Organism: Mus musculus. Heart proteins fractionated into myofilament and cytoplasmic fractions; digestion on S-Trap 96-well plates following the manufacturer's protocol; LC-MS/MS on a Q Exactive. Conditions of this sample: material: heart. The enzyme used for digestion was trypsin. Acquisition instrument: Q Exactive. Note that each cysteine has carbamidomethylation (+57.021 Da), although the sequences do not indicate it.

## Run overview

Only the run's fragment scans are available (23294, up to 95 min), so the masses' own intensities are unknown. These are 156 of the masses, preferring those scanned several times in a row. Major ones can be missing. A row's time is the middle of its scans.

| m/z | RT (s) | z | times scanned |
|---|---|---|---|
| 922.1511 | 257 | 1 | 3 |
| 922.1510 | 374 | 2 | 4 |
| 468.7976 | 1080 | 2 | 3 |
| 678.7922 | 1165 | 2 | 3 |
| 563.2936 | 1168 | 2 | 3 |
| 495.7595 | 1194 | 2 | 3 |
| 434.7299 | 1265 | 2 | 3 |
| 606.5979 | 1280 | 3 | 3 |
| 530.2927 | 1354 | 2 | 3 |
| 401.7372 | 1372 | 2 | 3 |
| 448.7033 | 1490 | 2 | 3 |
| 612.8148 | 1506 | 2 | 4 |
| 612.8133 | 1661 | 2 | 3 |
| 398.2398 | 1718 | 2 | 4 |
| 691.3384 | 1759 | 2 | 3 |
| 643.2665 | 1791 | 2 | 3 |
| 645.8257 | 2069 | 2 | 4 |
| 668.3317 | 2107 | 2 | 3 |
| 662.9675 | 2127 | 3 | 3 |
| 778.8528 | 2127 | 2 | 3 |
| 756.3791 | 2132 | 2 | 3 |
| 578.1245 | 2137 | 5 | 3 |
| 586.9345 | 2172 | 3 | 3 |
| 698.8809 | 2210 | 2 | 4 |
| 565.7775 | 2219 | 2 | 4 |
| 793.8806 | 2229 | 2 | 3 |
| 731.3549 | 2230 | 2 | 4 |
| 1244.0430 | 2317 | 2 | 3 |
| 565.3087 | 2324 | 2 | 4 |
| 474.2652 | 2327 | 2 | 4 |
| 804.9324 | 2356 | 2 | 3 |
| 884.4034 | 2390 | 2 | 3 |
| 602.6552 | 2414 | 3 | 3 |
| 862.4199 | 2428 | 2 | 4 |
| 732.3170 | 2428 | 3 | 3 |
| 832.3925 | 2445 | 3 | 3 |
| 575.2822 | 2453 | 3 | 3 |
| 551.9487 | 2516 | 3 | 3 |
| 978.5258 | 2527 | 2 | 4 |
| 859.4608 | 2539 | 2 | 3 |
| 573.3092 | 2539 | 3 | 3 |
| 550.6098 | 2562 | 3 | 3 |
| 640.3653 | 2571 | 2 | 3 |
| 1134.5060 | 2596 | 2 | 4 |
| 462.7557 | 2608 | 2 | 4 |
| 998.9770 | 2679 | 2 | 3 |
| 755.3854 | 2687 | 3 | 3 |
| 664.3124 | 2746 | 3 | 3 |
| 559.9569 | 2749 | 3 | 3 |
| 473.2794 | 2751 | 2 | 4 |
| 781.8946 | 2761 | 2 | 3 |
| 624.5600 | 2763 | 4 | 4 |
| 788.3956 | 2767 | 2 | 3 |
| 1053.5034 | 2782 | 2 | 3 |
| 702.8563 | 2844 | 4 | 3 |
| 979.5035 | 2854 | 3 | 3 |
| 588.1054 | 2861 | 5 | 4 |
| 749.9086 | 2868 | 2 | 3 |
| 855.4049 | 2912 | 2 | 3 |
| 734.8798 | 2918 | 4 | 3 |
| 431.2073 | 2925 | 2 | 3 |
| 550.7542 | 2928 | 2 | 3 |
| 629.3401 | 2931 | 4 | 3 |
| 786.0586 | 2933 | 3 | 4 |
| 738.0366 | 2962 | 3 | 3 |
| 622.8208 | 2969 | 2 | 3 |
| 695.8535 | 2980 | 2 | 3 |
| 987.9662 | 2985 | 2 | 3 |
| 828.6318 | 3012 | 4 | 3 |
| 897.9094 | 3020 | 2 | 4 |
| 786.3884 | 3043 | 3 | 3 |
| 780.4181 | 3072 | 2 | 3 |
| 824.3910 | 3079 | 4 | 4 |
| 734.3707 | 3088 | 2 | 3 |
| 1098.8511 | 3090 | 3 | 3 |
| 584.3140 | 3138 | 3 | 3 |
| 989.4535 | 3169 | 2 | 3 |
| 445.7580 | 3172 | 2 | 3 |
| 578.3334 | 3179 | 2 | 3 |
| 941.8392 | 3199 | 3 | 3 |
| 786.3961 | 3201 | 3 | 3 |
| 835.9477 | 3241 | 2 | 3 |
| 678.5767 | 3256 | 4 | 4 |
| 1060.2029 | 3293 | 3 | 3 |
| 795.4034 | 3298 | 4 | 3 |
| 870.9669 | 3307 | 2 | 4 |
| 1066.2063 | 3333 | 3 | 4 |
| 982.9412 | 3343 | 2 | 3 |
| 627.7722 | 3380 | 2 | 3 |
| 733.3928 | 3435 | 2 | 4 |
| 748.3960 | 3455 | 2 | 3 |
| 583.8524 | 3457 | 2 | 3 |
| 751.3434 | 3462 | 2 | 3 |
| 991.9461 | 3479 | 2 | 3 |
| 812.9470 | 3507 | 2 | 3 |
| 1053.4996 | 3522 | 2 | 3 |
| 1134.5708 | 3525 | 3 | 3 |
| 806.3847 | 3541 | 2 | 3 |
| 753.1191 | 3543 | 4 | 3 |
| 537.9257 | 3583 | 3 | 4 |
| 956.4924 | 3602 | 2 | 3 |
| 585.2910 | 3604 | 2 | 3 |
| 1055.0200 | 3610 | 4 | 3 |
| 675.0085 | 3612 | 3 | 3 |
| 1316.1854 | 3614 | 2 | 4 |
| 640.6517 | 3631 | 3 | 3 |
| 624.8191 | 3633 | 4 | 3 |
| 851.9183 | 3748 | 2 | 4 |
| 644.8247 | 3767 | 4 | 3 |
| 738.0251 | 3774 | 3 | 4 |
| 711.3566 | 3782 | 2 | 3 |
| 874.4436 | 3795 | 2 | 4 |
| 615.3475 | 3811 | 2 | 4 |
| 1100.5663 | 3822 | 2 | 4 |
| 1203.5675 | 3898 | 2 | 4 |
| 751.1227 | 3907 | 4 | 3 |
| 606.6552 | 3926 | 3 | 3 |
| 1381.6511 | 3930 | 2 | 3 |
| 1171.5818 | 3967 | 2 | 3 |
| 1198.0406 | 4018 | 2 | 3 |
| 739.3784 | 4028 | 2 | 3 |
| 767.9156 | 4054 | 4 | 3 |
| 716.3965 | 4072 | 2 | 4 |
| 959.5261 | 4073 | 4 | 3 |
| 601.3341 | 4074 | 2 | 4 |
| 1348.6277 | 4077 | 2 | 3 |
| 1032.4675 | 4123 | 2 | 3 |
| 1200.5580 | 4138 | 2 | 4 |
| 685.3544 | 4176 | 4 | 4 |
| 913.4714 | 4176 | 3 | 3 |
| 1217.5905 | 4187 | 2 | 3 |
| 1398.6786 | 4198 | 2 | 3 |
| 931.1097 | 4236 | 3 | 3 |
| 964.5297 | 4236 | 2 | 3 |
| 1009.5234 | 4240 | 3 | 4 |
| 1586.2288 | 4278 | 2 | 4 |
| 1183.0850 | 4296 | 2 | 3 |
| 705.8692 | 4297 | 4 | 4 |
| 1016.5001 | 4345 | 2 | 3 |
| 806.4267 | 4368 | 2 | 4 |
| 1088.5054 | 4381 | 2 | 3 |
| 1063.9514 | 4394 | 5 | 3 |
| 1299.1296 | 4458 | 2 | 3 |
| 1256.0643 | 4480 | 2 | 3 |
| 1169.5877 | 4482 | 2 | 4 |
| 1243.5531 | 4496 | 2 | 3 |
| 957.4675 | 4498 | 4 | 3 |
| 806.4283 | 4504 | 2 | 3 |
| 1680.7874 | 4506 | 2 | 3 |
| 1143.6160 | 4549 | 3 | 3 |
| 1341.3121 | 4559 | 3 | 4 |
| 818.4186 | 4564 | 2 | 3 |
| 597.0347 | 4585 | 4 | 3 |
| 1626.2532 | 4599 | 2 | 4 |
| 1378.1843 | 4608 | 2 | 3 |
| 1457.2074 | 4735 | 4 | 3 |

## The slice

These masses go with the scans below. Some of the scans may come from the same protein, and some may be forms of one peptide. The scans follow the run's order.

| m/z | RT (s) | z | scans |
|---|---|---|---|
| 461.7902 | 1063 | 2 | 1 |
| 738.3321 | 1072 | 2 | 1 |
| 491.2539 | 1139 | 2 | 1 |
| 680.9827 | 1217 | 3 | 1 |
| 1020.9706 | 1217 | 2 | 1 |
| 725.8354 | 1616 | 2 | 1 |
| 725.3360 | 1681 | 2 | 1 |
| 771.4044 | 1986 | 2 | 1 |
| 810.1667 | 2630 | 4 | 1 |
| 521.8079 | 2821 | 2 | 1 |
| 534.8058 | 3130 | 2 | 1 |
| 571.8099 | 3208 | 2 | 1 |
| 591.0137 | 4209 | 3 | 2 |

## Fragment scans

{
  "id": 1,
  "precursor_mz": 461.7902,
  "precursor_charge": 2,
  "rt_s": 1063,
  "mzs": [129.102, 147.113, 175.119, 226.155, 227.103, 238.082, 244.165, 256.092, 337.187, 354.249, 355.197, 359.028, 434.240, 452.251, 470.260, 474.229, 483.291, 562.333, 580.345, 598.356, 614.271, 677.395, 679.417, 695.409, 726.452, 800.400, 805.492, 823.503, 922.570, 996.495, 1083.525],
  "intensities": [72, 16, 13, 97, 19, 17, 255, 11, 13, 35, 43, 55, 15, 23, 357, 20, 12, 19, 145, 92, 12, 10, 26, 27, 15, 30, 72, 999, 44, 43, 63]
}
Interpreted peaks:
mz,ion
147.113,y1 +K
244.165,y2 +P
470.260,y4 +EP
226.155,b2 +KP
354.249,b3 +K
679.417,b6 +VEP
129.102,y1-H2O
452.251,y4-H2O
922.570,precursor
Leading candidate: KPKVEPPK [90%] / KPKVPEPK [5%]
Two adjacent residues could be the other way round.

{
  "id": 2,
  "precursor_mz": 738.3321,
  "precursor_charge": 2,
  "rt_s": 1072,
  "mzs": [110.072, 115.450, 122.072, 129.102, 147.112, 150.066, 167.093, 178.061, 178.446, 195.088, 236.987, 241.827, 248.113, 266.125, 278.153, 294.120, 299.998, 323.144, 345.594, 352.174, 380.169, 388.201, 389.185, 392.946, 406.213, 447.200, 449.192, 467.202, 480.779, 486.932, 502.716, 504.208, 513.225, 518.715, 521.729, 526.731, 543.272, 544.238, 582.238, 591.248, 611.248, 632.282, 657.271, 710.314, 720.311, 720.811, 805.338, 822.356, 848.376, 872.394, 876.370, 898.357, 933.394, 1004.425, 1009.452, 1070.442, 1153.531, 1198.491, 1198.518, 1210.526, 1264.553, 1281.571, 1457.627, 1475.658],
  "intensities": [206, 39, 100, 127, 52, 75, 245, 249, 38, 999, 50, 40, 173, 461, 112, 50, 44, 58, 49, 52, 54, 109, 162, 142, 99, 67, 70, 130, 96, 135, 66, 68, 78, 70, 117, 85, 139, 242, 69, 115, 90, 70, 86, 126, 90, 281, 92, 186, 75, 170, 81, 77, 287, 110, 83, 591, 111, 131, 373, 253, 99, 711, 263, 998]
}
Interpreted peaks:
mz,ion
147.112,y1 +K
278.153,y2 +M
406.213,y3 +Q
543.272,y4 +H
872.394,y7 +SNQ
1009.452,y8 +H
1153.531,y10 +GS
1210.526,y11 +G
1281.571,y12 +A
195.088,b2 +GH
266.125,b3 +A
323.144,b4 +G
380.169,b5 +G
467.202,b6 +S
805.338,b9 +HSN
933.394,b10 +Q
1070.442,b11 +H
1198.518,b12 +Q
129.102,y1-H2O
388.201,y3-H2O
389.185,y3-NH3
1264.553,y12-NH3
632.282,y12-H2O²⁺
248.113,b3-H2O
449.192,b6-H2O
526.731,b11-H2O²⁺
591.248,b12-NH3²⁺
167.093,a2
352.174,a5
1475.658,precursor
110.072,imm(H)
Leading candidate: GHAGGSHSNQHQMK [99%]

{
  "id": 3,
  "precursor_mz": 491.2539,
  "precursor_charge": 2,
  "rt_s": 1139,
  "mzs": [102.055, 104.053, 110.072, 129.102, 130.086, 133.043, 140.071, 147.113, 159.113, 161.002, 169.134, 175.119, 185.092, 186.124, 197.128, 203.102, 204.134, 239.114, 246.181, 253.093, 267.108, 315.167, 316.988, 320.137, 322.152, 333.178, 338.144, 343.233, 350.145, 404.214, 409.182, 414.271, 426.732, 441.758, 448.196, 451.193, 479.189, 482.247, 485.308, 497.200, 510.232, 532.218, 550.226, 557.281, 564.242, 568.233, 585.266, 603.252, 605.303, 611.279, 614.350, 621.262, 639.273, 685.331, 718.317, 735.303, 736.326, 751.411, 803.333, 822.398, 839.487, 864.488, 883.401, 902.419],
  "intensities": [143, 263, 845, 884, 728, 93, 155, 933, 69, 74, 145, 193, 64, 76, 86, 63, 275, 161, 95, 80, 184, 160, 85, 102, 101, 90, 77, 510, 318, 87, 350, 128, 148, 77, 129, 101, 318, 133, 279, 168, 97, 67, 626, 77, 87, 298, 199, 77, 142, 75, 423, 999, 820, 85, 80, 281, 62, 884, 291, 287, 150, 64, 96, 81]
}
Interpreted peaks:
mz,ion
147.113,y1 +K
246.181,y2 +V
343.233,y3 +P
414.271,y4 +A
485.308,y5 +A
614.350,y6 +E
751.411,y7 +H
426.732,y8²⁺ +T
497.200,b4
568.233,b5 +A
639.273,b6 +A
320.137,b6²⁺
736.326,b7 +P
129.102,y1-H2O
130.086,y1-NH3
350.145,b3-H2O
479.189,b4-H2O
550.226,b5-H2O
621.262,b6-H2O
718.317,b7-H2O
102.055,a1
203.102,a2
611.279,a6
482.247,precursor-H2O²⁺
169.134,PV-CO internal
197.128,PV internal
239.114,TH internal
267.108,HE internal
338.144,HEA internal
409.182,HEAA internal
110.072,imm(H)
Leading candidate: ETHEAAPVK [99%]

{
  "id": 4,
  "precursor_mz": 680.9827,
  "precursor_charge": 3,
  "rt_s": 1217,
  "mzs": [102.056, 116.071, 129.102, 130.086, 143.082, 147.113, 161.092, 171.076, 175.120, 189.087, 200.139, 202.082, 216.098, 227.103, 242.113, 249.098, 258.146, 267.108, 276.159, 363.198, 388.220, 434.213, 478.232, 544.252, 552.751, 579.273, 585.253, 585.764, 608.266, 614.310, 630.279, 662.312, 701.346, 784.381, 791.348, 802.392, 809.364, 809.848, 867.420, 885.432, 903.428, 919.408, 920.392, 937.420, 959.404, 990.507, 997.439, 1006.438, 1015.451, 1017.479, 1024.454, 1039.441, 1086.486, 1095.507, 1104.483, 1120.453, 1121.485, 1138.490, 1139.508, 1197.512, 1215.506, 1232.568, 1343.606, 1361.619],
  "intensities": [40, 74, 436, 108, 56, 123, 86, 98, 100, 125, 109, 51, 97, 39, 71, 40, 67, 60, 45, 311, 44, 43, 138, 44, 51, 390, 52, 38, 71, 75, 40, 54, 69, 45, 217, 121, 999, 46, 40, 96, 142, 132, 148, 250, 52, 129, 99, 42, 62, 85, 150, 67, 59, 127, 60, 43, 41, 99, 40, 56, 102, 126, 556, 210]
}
Interpreted peaks:
mz,ion
175.120,y1 +R
363.198,y3 +ST
478.232,y4 +D
579.273,y5 +T
809.364,y7 +ET
937.420,y8 +Q
1024.454,y9 +S
1138.490,y10 +N
189.087,b2 +ST
388.220,b4 +AK
614.310,b6 +PE
701.346,b7 +S
802.392,b8 +T
1017.479,b10 +TN
1232.568,b12 +SQ
1361.619,b13 +E
662.312,y6-H2O
791.348,y7-H2O
919.408,y8-H2O
920.392,y8-NH3
1006.438,y9-H2O
1121.485,y10-NH3
171.076,b2-H2O
242.113,b3-H2O
784.381,b8-H2O
885.432,b9-H2O
544.252,b11-NH3²⁺
1343.606,b13-H2O
161.092,a2
200.139,AK internal
202.082,NS internal
216.098,TN internal
227.103,PE internal
102.056,imm(E)
Leading candidate: STAKPESTTNSQETTDSTR [99%]

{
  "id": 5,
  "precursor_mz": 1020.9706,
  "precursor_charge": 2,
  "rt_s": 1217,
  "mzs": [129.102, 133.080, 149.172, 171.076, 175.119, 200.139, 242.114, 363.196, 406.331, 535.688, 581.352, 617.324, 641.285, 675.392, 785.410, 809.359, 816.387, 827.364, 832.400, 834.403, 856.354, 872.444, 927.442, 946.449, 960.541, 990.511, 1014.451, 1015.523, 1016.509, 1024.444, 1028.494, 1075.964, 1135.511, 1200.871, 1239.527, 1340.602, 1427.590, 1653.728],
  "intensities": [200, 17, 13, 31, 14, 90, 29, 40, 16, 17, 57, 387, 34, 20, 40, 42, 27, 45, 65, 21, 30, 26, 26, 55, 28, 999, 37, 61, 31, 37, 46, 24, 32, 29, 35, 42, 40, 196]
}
Same neutral mass as scan 4, at another charge and at about the same time. The peaks in common include that scan's y1, y3, y7 and y9.
Interpreted peaks:
mz,ion
175.119,y1 +R
363.196,y3 +ST
809.359,y7
1024.444,y9 +SQ
1239.527,y11 +TN
1340.602,y12 +T
1653.728,y15 +PES
827.364,y15²⁺
171.076,b2-H2O
242.114,b3-H2O
Leading candidate: STAKPESTTNSQETTDSTR [90%]

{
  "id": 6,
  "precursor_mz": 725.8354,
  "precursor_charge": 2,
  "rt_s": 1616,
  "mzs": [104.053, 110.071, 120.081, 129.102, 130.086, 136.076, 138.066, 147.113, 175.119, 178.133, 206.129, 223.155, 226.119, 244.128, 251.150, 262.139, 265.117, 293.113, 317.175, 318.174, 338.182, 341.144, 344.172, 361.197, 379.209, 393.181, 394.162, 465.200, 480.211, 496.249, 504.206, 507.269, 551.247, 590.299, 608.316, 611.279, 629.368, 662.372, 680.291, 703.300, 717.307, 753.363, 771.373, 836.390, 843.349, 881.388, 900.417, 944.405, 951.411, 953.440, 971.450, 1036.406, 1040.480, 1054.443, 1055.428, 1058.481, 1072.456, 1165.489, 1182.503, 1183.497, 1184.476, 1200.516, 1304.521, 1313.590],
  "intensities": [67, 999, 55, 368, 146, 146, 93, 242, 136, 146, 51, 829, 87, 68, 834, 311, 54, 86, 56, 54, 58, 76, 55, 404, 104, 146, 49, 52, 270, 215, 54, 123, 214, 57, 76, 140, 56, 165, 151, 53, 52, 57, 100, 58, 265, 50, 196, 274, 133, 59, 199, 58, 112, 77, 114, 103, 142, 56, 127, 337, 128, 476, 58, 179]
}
Interpreted peaks:
mz,ion
147.113,y1 +K
262.139,y2 +D
393.181,y3 +M
480.211,y4 +S
551.247,y5 +A
680.291,y6 +E
843.349,y7 +Y
944.405,y8 +T
1072.456,y9 +Q
1200.516,y10 +Q
1313.590,y11 +L
251.150,b2 +HL
379.209,b3 +Q
507.269,b4 +Q
608.316,b5 +T
771.373,b6 +Y
900.417,b7 +E
971.450,b8 +A
1058.481,b9 +S
129.102,y1-H2O
130.086,y1-NH3
244.128,y2-H2O
1054.443,y9-H2O
1055.428,y9-NH3
1182.503,y10-H2O
1183.497,y10-NH3
361.197,b3-H2O
590.299,b5-H2O
753.363,b6-H2O
953.440,b8-H2O
1040.480,b9-H2O
223.155,a2
265.117,TY internal
293.113,YE internal
394.162,TYE internal
465.200,TYEA internal
104.053,imm(M)
110.071,imm(H)
136.076,imm(Y)
Leading candidate: HLQQTYEASMDK [99%]

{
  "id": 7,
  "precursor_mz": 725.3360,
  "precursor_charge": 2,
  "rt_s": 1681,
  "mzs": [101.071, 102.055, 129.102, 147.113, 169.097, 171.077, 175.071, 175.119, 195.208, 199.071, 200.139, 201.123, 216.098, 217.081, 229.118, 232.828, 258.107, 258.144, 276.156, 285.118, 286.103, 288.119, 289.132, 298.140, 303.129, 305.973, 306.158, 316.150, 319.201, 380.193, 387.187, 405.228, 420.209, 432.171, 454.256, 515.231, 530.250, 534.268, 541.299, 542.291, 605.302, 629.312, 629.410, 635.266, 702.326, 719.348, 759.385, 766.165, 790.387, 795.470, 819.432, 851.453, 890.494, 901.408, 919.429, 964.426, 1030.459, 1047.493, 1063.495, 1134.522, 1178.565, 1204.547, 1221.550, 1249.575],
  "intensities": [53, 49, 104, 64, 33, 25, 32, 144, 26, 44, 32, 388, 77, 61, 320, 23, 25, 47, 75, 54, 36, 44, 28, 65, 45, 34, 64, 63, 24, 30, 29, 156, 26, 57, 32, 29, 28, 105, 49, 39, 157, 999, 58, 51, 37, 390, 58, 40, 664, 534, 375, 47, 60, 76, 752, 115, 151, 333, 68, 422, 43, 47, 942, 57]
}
Interpreted peaks:
mz,ion
175.119,y1 +R
306.158,y2 +M
405.228,y3 +V
534.268,y4 +E
605.302,y5 +A
719.348,y6 +N
790.387,y7 +A
919.429,y8 +E
1047.493,y9 +Q
1134.522,y10 +S
1221.550,y11 +S
229.118,b2 +VE
316.150,b3 +S
289.132,y2-NH3
702.326,y6-NH3
387.187,y7-NH3²⁺
901.408,y8-H2O
1030.459,y9-NH3
298.140,b3-H2O
201.123,a2
175.071,SS internal
199.071,ES-H2O internal
216.098,SQ internal
217.081,ES internal
258.107,QE internal
285.118,SSQ-H2O internal
303.129,SSQ internal
432.171,ESSQ internal
101.071,imm(Q)
102.055,imm(E)
Leading candidate: VESSQEANAEVMR [99%]

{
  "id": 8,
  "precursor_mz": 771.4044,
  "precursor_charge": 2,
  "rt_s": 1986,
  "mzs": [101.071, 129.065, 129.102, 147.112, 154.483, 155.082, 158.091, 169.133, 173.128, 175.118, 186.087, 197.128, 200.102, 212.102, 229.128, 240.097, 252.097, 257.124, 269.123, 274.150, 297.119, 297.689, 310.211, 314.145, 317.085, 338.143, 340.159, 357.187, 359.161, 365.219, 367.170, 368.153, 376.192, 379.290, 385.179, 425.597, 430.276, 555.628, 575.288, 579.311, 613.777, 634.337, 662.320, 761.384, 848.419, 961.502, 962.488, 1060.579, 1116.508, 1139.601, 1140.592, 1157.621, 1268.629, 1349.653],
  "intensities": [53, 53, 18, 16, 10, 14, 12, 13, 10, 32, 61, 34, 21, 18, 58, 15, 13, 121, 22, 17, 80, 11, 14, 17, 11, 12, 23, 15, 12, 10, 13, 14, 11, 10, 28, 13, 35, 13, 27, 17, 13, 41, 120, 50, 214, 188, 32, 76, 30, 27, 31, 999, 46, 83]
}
Interpreted peaks:
mz,ion
175.118,y1 +R
376.192,y3 +NS
575.288,y5 +AQ
662.320,y6 +S
761.384,y7 +V
848.419,y8 +S
961.502,y9 +L
1060.579,y10 +V
1157.621,y11 +P
579.311,y11²⁺
129.065,b2 +GA
186.087,b3 +G
257.124,b4 +A
385.179,b5 +Q
1140.592,y11-NH3
634.337,y12-H2O²⁺
367.170,b5-H2O
368.153,b5-NH3
101.071,a2
158.091,a3
229.128,a4
357.187,a5
169.133,PV-CO internal
197.128,PV internal
200.102,AQ internal
310.211,PVL internal
314.145,AQN internal
Leading candidate: GAGAQPVLSVSAQNSR [99%]

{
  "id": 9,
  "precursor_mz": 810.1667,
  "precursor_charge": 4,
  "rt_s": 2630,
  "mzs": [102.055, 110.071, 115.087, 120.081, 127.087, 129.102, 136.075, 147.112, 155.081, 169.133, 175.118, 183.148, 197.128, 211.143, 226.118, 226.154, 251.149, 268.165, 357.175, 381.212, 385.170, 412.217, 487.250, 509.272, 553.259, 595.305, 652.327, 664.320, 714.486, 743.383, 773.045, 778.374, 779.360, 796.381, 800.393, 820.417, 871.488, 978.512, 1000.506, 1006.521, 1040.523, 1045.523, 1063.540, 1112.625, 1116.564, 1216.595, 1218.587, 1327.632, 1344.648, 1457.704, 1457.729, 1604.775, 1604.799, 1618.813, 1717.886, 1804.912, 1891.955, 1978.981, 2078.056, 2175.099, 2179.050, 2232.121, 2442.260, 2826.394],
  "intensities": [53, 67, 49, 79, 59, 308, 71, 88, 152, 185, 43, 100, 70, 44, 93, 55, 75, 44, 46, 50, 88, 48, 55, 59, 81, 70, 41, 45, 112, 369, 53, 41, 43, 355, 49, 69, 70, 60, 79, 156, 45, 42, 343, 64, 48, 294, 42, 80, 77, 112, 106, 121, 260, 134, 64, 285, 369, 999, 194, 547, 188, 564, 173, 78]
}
Interpreted peaks:
mz,ion
147.112,y1 +K
381.212,y3 +AY
743.383,y6 +PHQ
1000.506,y8 +EK
1216.595,y10 +SE
1344.648,y11 +Q
1457.729,y12 +L
1604.799,y13 +F
1717.886,y14 +I
1804.912,y15 +S
1891.955,y16 +S
1978.981,y17 +S
2078.056,y18 +V
2175.099,y19 +P
2232.121,y20 +G
1116.564,y20²⁺
2442.260,y22 +PL
2826.394,y26
412.217,b4
509.272,b5 +P
796.381,b8 +GTE
1006.521,b10 +PL
1063.540,b11 +G
129.102,y1-H2O
1327.632,y11-NH3
664.320,y11-NH3²⁺
226.118,b2-H2O
778.374,b8-H2O
779.360,b8-NH3
1045.523,b11-H2O
127.087,PG-CO internal
155.081,PG internal
169.133,PV-CO internal
183.148,PL-CO internal
197.128,PV internal
211.143,PL internal
226.154,KP internal
268.165,PLG internal
385.170,PGTE internal
553.259,PAPGTE internal
595.305,PGTEPL internal
102.055,imm(E)
110.071,imm(H)
120.081,imm(F)
136.075,imm(Y)
Leading candidate: DKPAPGTEPLGPVSSSIFLQSEEKPHQAYK [99%]

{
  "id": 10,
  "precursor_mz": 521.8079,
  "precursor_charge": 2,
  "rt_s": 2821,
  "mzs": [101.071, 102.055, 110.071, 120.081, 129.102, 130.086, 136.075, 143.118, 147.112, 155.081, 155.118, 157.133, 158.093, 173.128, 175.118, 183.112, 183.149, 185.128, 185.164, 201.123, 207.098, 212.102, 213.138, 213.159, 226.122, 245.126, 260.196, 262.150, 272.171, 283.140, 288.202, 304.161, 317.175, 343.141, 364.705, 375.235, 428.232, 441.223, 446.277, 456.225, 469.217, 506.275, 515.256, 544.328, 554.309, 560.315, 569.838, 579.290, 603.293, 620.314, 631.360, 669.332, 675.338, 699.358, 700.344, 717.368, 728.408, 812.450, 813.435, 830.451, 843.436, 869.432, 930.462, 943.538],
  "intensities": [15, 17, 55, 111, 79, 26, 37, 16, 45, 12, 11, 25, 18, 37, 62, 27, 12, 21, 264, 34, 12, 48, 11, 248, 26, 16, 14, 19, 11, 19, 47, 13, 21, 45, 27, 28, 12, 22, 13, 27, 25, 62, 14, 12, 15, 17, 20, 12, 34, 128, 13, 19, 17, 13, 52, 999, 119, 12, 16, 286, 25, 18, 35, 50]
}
Interpreted peaks:
mz,ion
175.118,y1 +R
262.150,y2 +S
375.235,y3 +I
506.275,y4 +M
620.314,y5 +N
717.368,y6 +P
830.451,y7 +L
943.538,y8 +L
213.159,b2 +VL
158.093,y1-NH3
245.126,y2-NH3
603.293,y5-NH3
699.358,y6-H2O
700.344,y6-NH3
185.164,a2
212.102,PN internal
343.141,PNM internal
456.225,LPNM internal
Leading candidate: VLLPNMISR [99%]
Probable co-eluting peptide: LSDPANWLK, 2+, precursor 522.28. Ions: y1 147.112, b2 201.123, y2 260.196, y3 446.277, y4 560.315, y6 728.408, y7 843.436, y8 930.462

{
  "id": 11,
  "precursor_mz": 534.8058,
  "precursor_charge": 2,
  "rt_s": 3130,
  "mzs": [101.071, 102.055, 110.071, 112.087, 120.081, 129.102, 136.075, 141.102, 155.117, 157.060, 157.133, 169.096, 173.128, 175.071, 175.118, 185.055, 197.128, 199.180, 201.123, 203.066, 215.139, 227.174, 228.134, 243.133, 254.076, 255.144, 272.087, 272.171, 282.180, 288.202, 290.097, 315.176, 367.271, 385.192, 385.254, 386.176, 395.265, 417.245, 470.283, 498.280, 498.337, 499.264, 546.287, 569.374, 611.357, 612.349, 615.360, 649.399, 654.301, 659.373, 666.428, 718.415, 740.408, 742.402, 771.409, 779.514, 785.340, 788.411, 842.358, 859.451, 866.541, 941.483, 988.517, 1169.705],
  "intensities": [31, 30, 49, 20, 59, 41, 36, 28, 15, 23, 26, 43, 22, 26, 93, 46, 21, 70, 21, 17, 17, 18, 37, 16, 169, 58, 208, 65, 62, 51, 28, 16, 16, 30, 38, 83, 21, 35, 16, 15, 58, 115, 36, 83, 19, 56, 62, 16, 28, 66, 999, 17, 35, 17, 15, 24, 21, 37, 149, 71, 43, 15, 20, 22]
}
Interpreted peaks:
mz,ion
175.118,y1 +R
272.171,y2 +P
385.254,y3 +L
498.337,y4 +L
569.374,y5 +A
666.428,y6 +P
779.514,y7 +L
866.541,y8 +S
203.066,b2 +DS
290.097,b3 +S
255.144,y2-NH3
649.399,y6-NH3
185.055,b2-H2O
272.087,b3-H2O
175.071,a2
141.102,PA-CO internal
169.096,PA internal
173.128,SL-CO internal
199.180,LL-CO internal
201.123,SL internal
227.174,LL internal
282.180,LPA internal
395.265,LPAL internal
112.087,imm(R-NH3)
Leading candidate: DSSLPALLPR [99%]

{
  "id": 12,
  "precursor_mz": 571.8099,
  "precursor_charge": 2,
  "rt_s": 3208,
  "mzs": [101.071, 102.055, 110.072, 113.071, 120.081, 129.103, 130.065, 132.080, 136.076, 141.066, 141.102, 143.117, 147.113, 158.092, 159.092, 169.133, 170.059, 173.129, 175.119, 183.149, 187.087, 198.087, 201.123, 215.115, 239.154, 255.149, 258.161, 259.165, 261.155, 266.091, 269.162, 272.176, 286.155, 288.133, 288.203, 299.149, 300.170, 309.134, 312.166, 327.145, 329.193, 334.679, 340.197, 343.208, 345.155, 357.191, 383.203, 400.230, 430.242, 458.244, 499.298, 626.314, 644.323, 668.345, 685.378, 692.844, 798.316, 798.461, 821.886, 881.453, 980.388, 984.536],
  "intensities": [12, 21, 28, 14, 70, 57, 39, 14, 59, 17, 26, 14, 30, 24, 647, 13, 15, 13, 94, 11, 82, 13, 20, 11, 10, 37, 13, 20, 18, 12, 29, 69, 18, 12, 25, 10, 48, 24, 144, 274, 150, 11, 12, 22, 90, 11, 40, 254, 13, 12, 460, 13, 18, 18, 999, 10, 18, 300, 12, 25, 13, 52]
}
Interpreted peaks:
mz,ion
175.119,y1 +R
329.193,y3 +PG
400.230,y4 +A
499.298,y5 +V
685.378,y6 +W
798.461,y7 +L
984.536,y8 +W
345.155,b3 +GTW
458.244,b4 +L
644.323,b5 +W
158.092,y1-NH3
215.115,y2-NH3
312.166,y3-NH3
383.203,y4-NH3
668.345,y6-NH3
334.679,y6-NH3²⁺
141.066,b2-H2O
327.145,b3-H2O
626.314,b5-H2O
430.242,a4
258.161,WV-CO internal
272.176,WL-CO internal
286.155,WV internal
288.133,TW internal
300.170,WL internal
357.191,WVA internal
159.092,imm(W)
Leading candidate: GTWLWVAPGR [99%]

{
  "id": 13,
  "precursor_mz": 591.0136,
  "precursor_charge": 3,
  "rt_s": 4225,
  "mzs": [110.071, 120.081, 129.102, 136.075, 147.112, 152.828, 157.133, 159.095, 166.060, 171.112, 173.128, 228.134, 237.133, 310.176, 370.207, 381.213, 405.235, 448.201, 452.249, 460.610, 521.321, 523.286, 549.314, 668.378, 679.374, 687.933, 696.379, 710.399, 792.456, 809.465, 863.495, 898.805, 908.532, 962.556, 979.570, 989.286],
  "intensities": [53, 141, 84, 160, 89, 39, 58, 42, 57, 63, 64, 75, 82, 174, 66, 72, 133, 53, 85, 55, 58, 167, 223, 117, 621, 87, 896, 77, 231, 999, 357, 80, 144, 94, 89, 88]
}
Interpreted peaks:
mz,ion
147.112,y1 +K
310.176,y2 +Y
381.213,y3 +A
452.249,y4 +A
523.286,y5 +A
679.374,y7 +GV
792.456,y8 +L
863.495,y9 +A
962.556,y10 +V
237.133,b2 +VH
549.314,b6
696.379,b7 +F
809.465,b8 +I
405.235,b8²⁺
908.532,b9 +V
979.570,b10 +A
129.102,y1-H2O
521.321,a6
171.112,VA internal
228.134,GVA internal
110.071,imm(H)
120.081,imm(F)
136.075,imm(Y)
Leading candidate: VHIAGAFIVALGVAAAYK [99%]

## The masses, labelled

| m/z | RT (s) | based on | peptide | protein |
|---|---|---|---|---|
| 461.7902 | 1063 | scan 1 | KPKVEPPK | Hspa4 |
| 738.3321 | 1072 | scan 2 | GHAGGSHSNQHQMK | Dtna |
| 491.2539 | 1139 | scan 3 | ETHEAAPVK | Hk2 |
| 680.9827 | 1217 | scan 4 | STAKPESTTNSQETTDSTR | Prob1 |
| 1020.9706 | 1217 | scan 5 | STAKPESTTNSQETTDSTR | Prob1 |
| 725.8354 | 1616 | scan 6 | HLQQTYEASMDK | Myzap |
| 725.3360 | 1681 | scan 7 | VESSQEANAEVMR | Myzap |
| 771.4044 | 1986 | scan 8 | GAGAQPVLSVSAQNSR | Prob1 |
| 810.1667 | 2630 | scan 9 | DKPAPGTEPLGPVSSSIFLQSEEKPHQAYK | Prob1 |
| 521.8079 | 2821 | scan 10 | VLLPNMISR | Dhrs7c |
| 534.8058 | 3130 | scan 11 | DSSLPALLPR | Prob1 |
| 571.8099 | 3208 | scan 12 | GTWLWVAPGR | Prob1 |
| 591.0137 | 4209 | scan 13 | VHIAGAFIVALGVAAAYK | Cox6c |

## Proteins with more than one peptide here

- Scans 4, 5, 8, 9, 11 and 12: 5 peptides of Proline rich basic protein 1 (Prob1, A0A087WR45). These scans cover residues 53-78, 271-289, 326-355 and 492-501 of its 1010 residues.
- Scans 6 and 7: 2 peptides of Myocardial zonula adherens protein (Myzap, Q3UIJ9). These scans cover residues 194-205 and 227-239 of its 466 residues.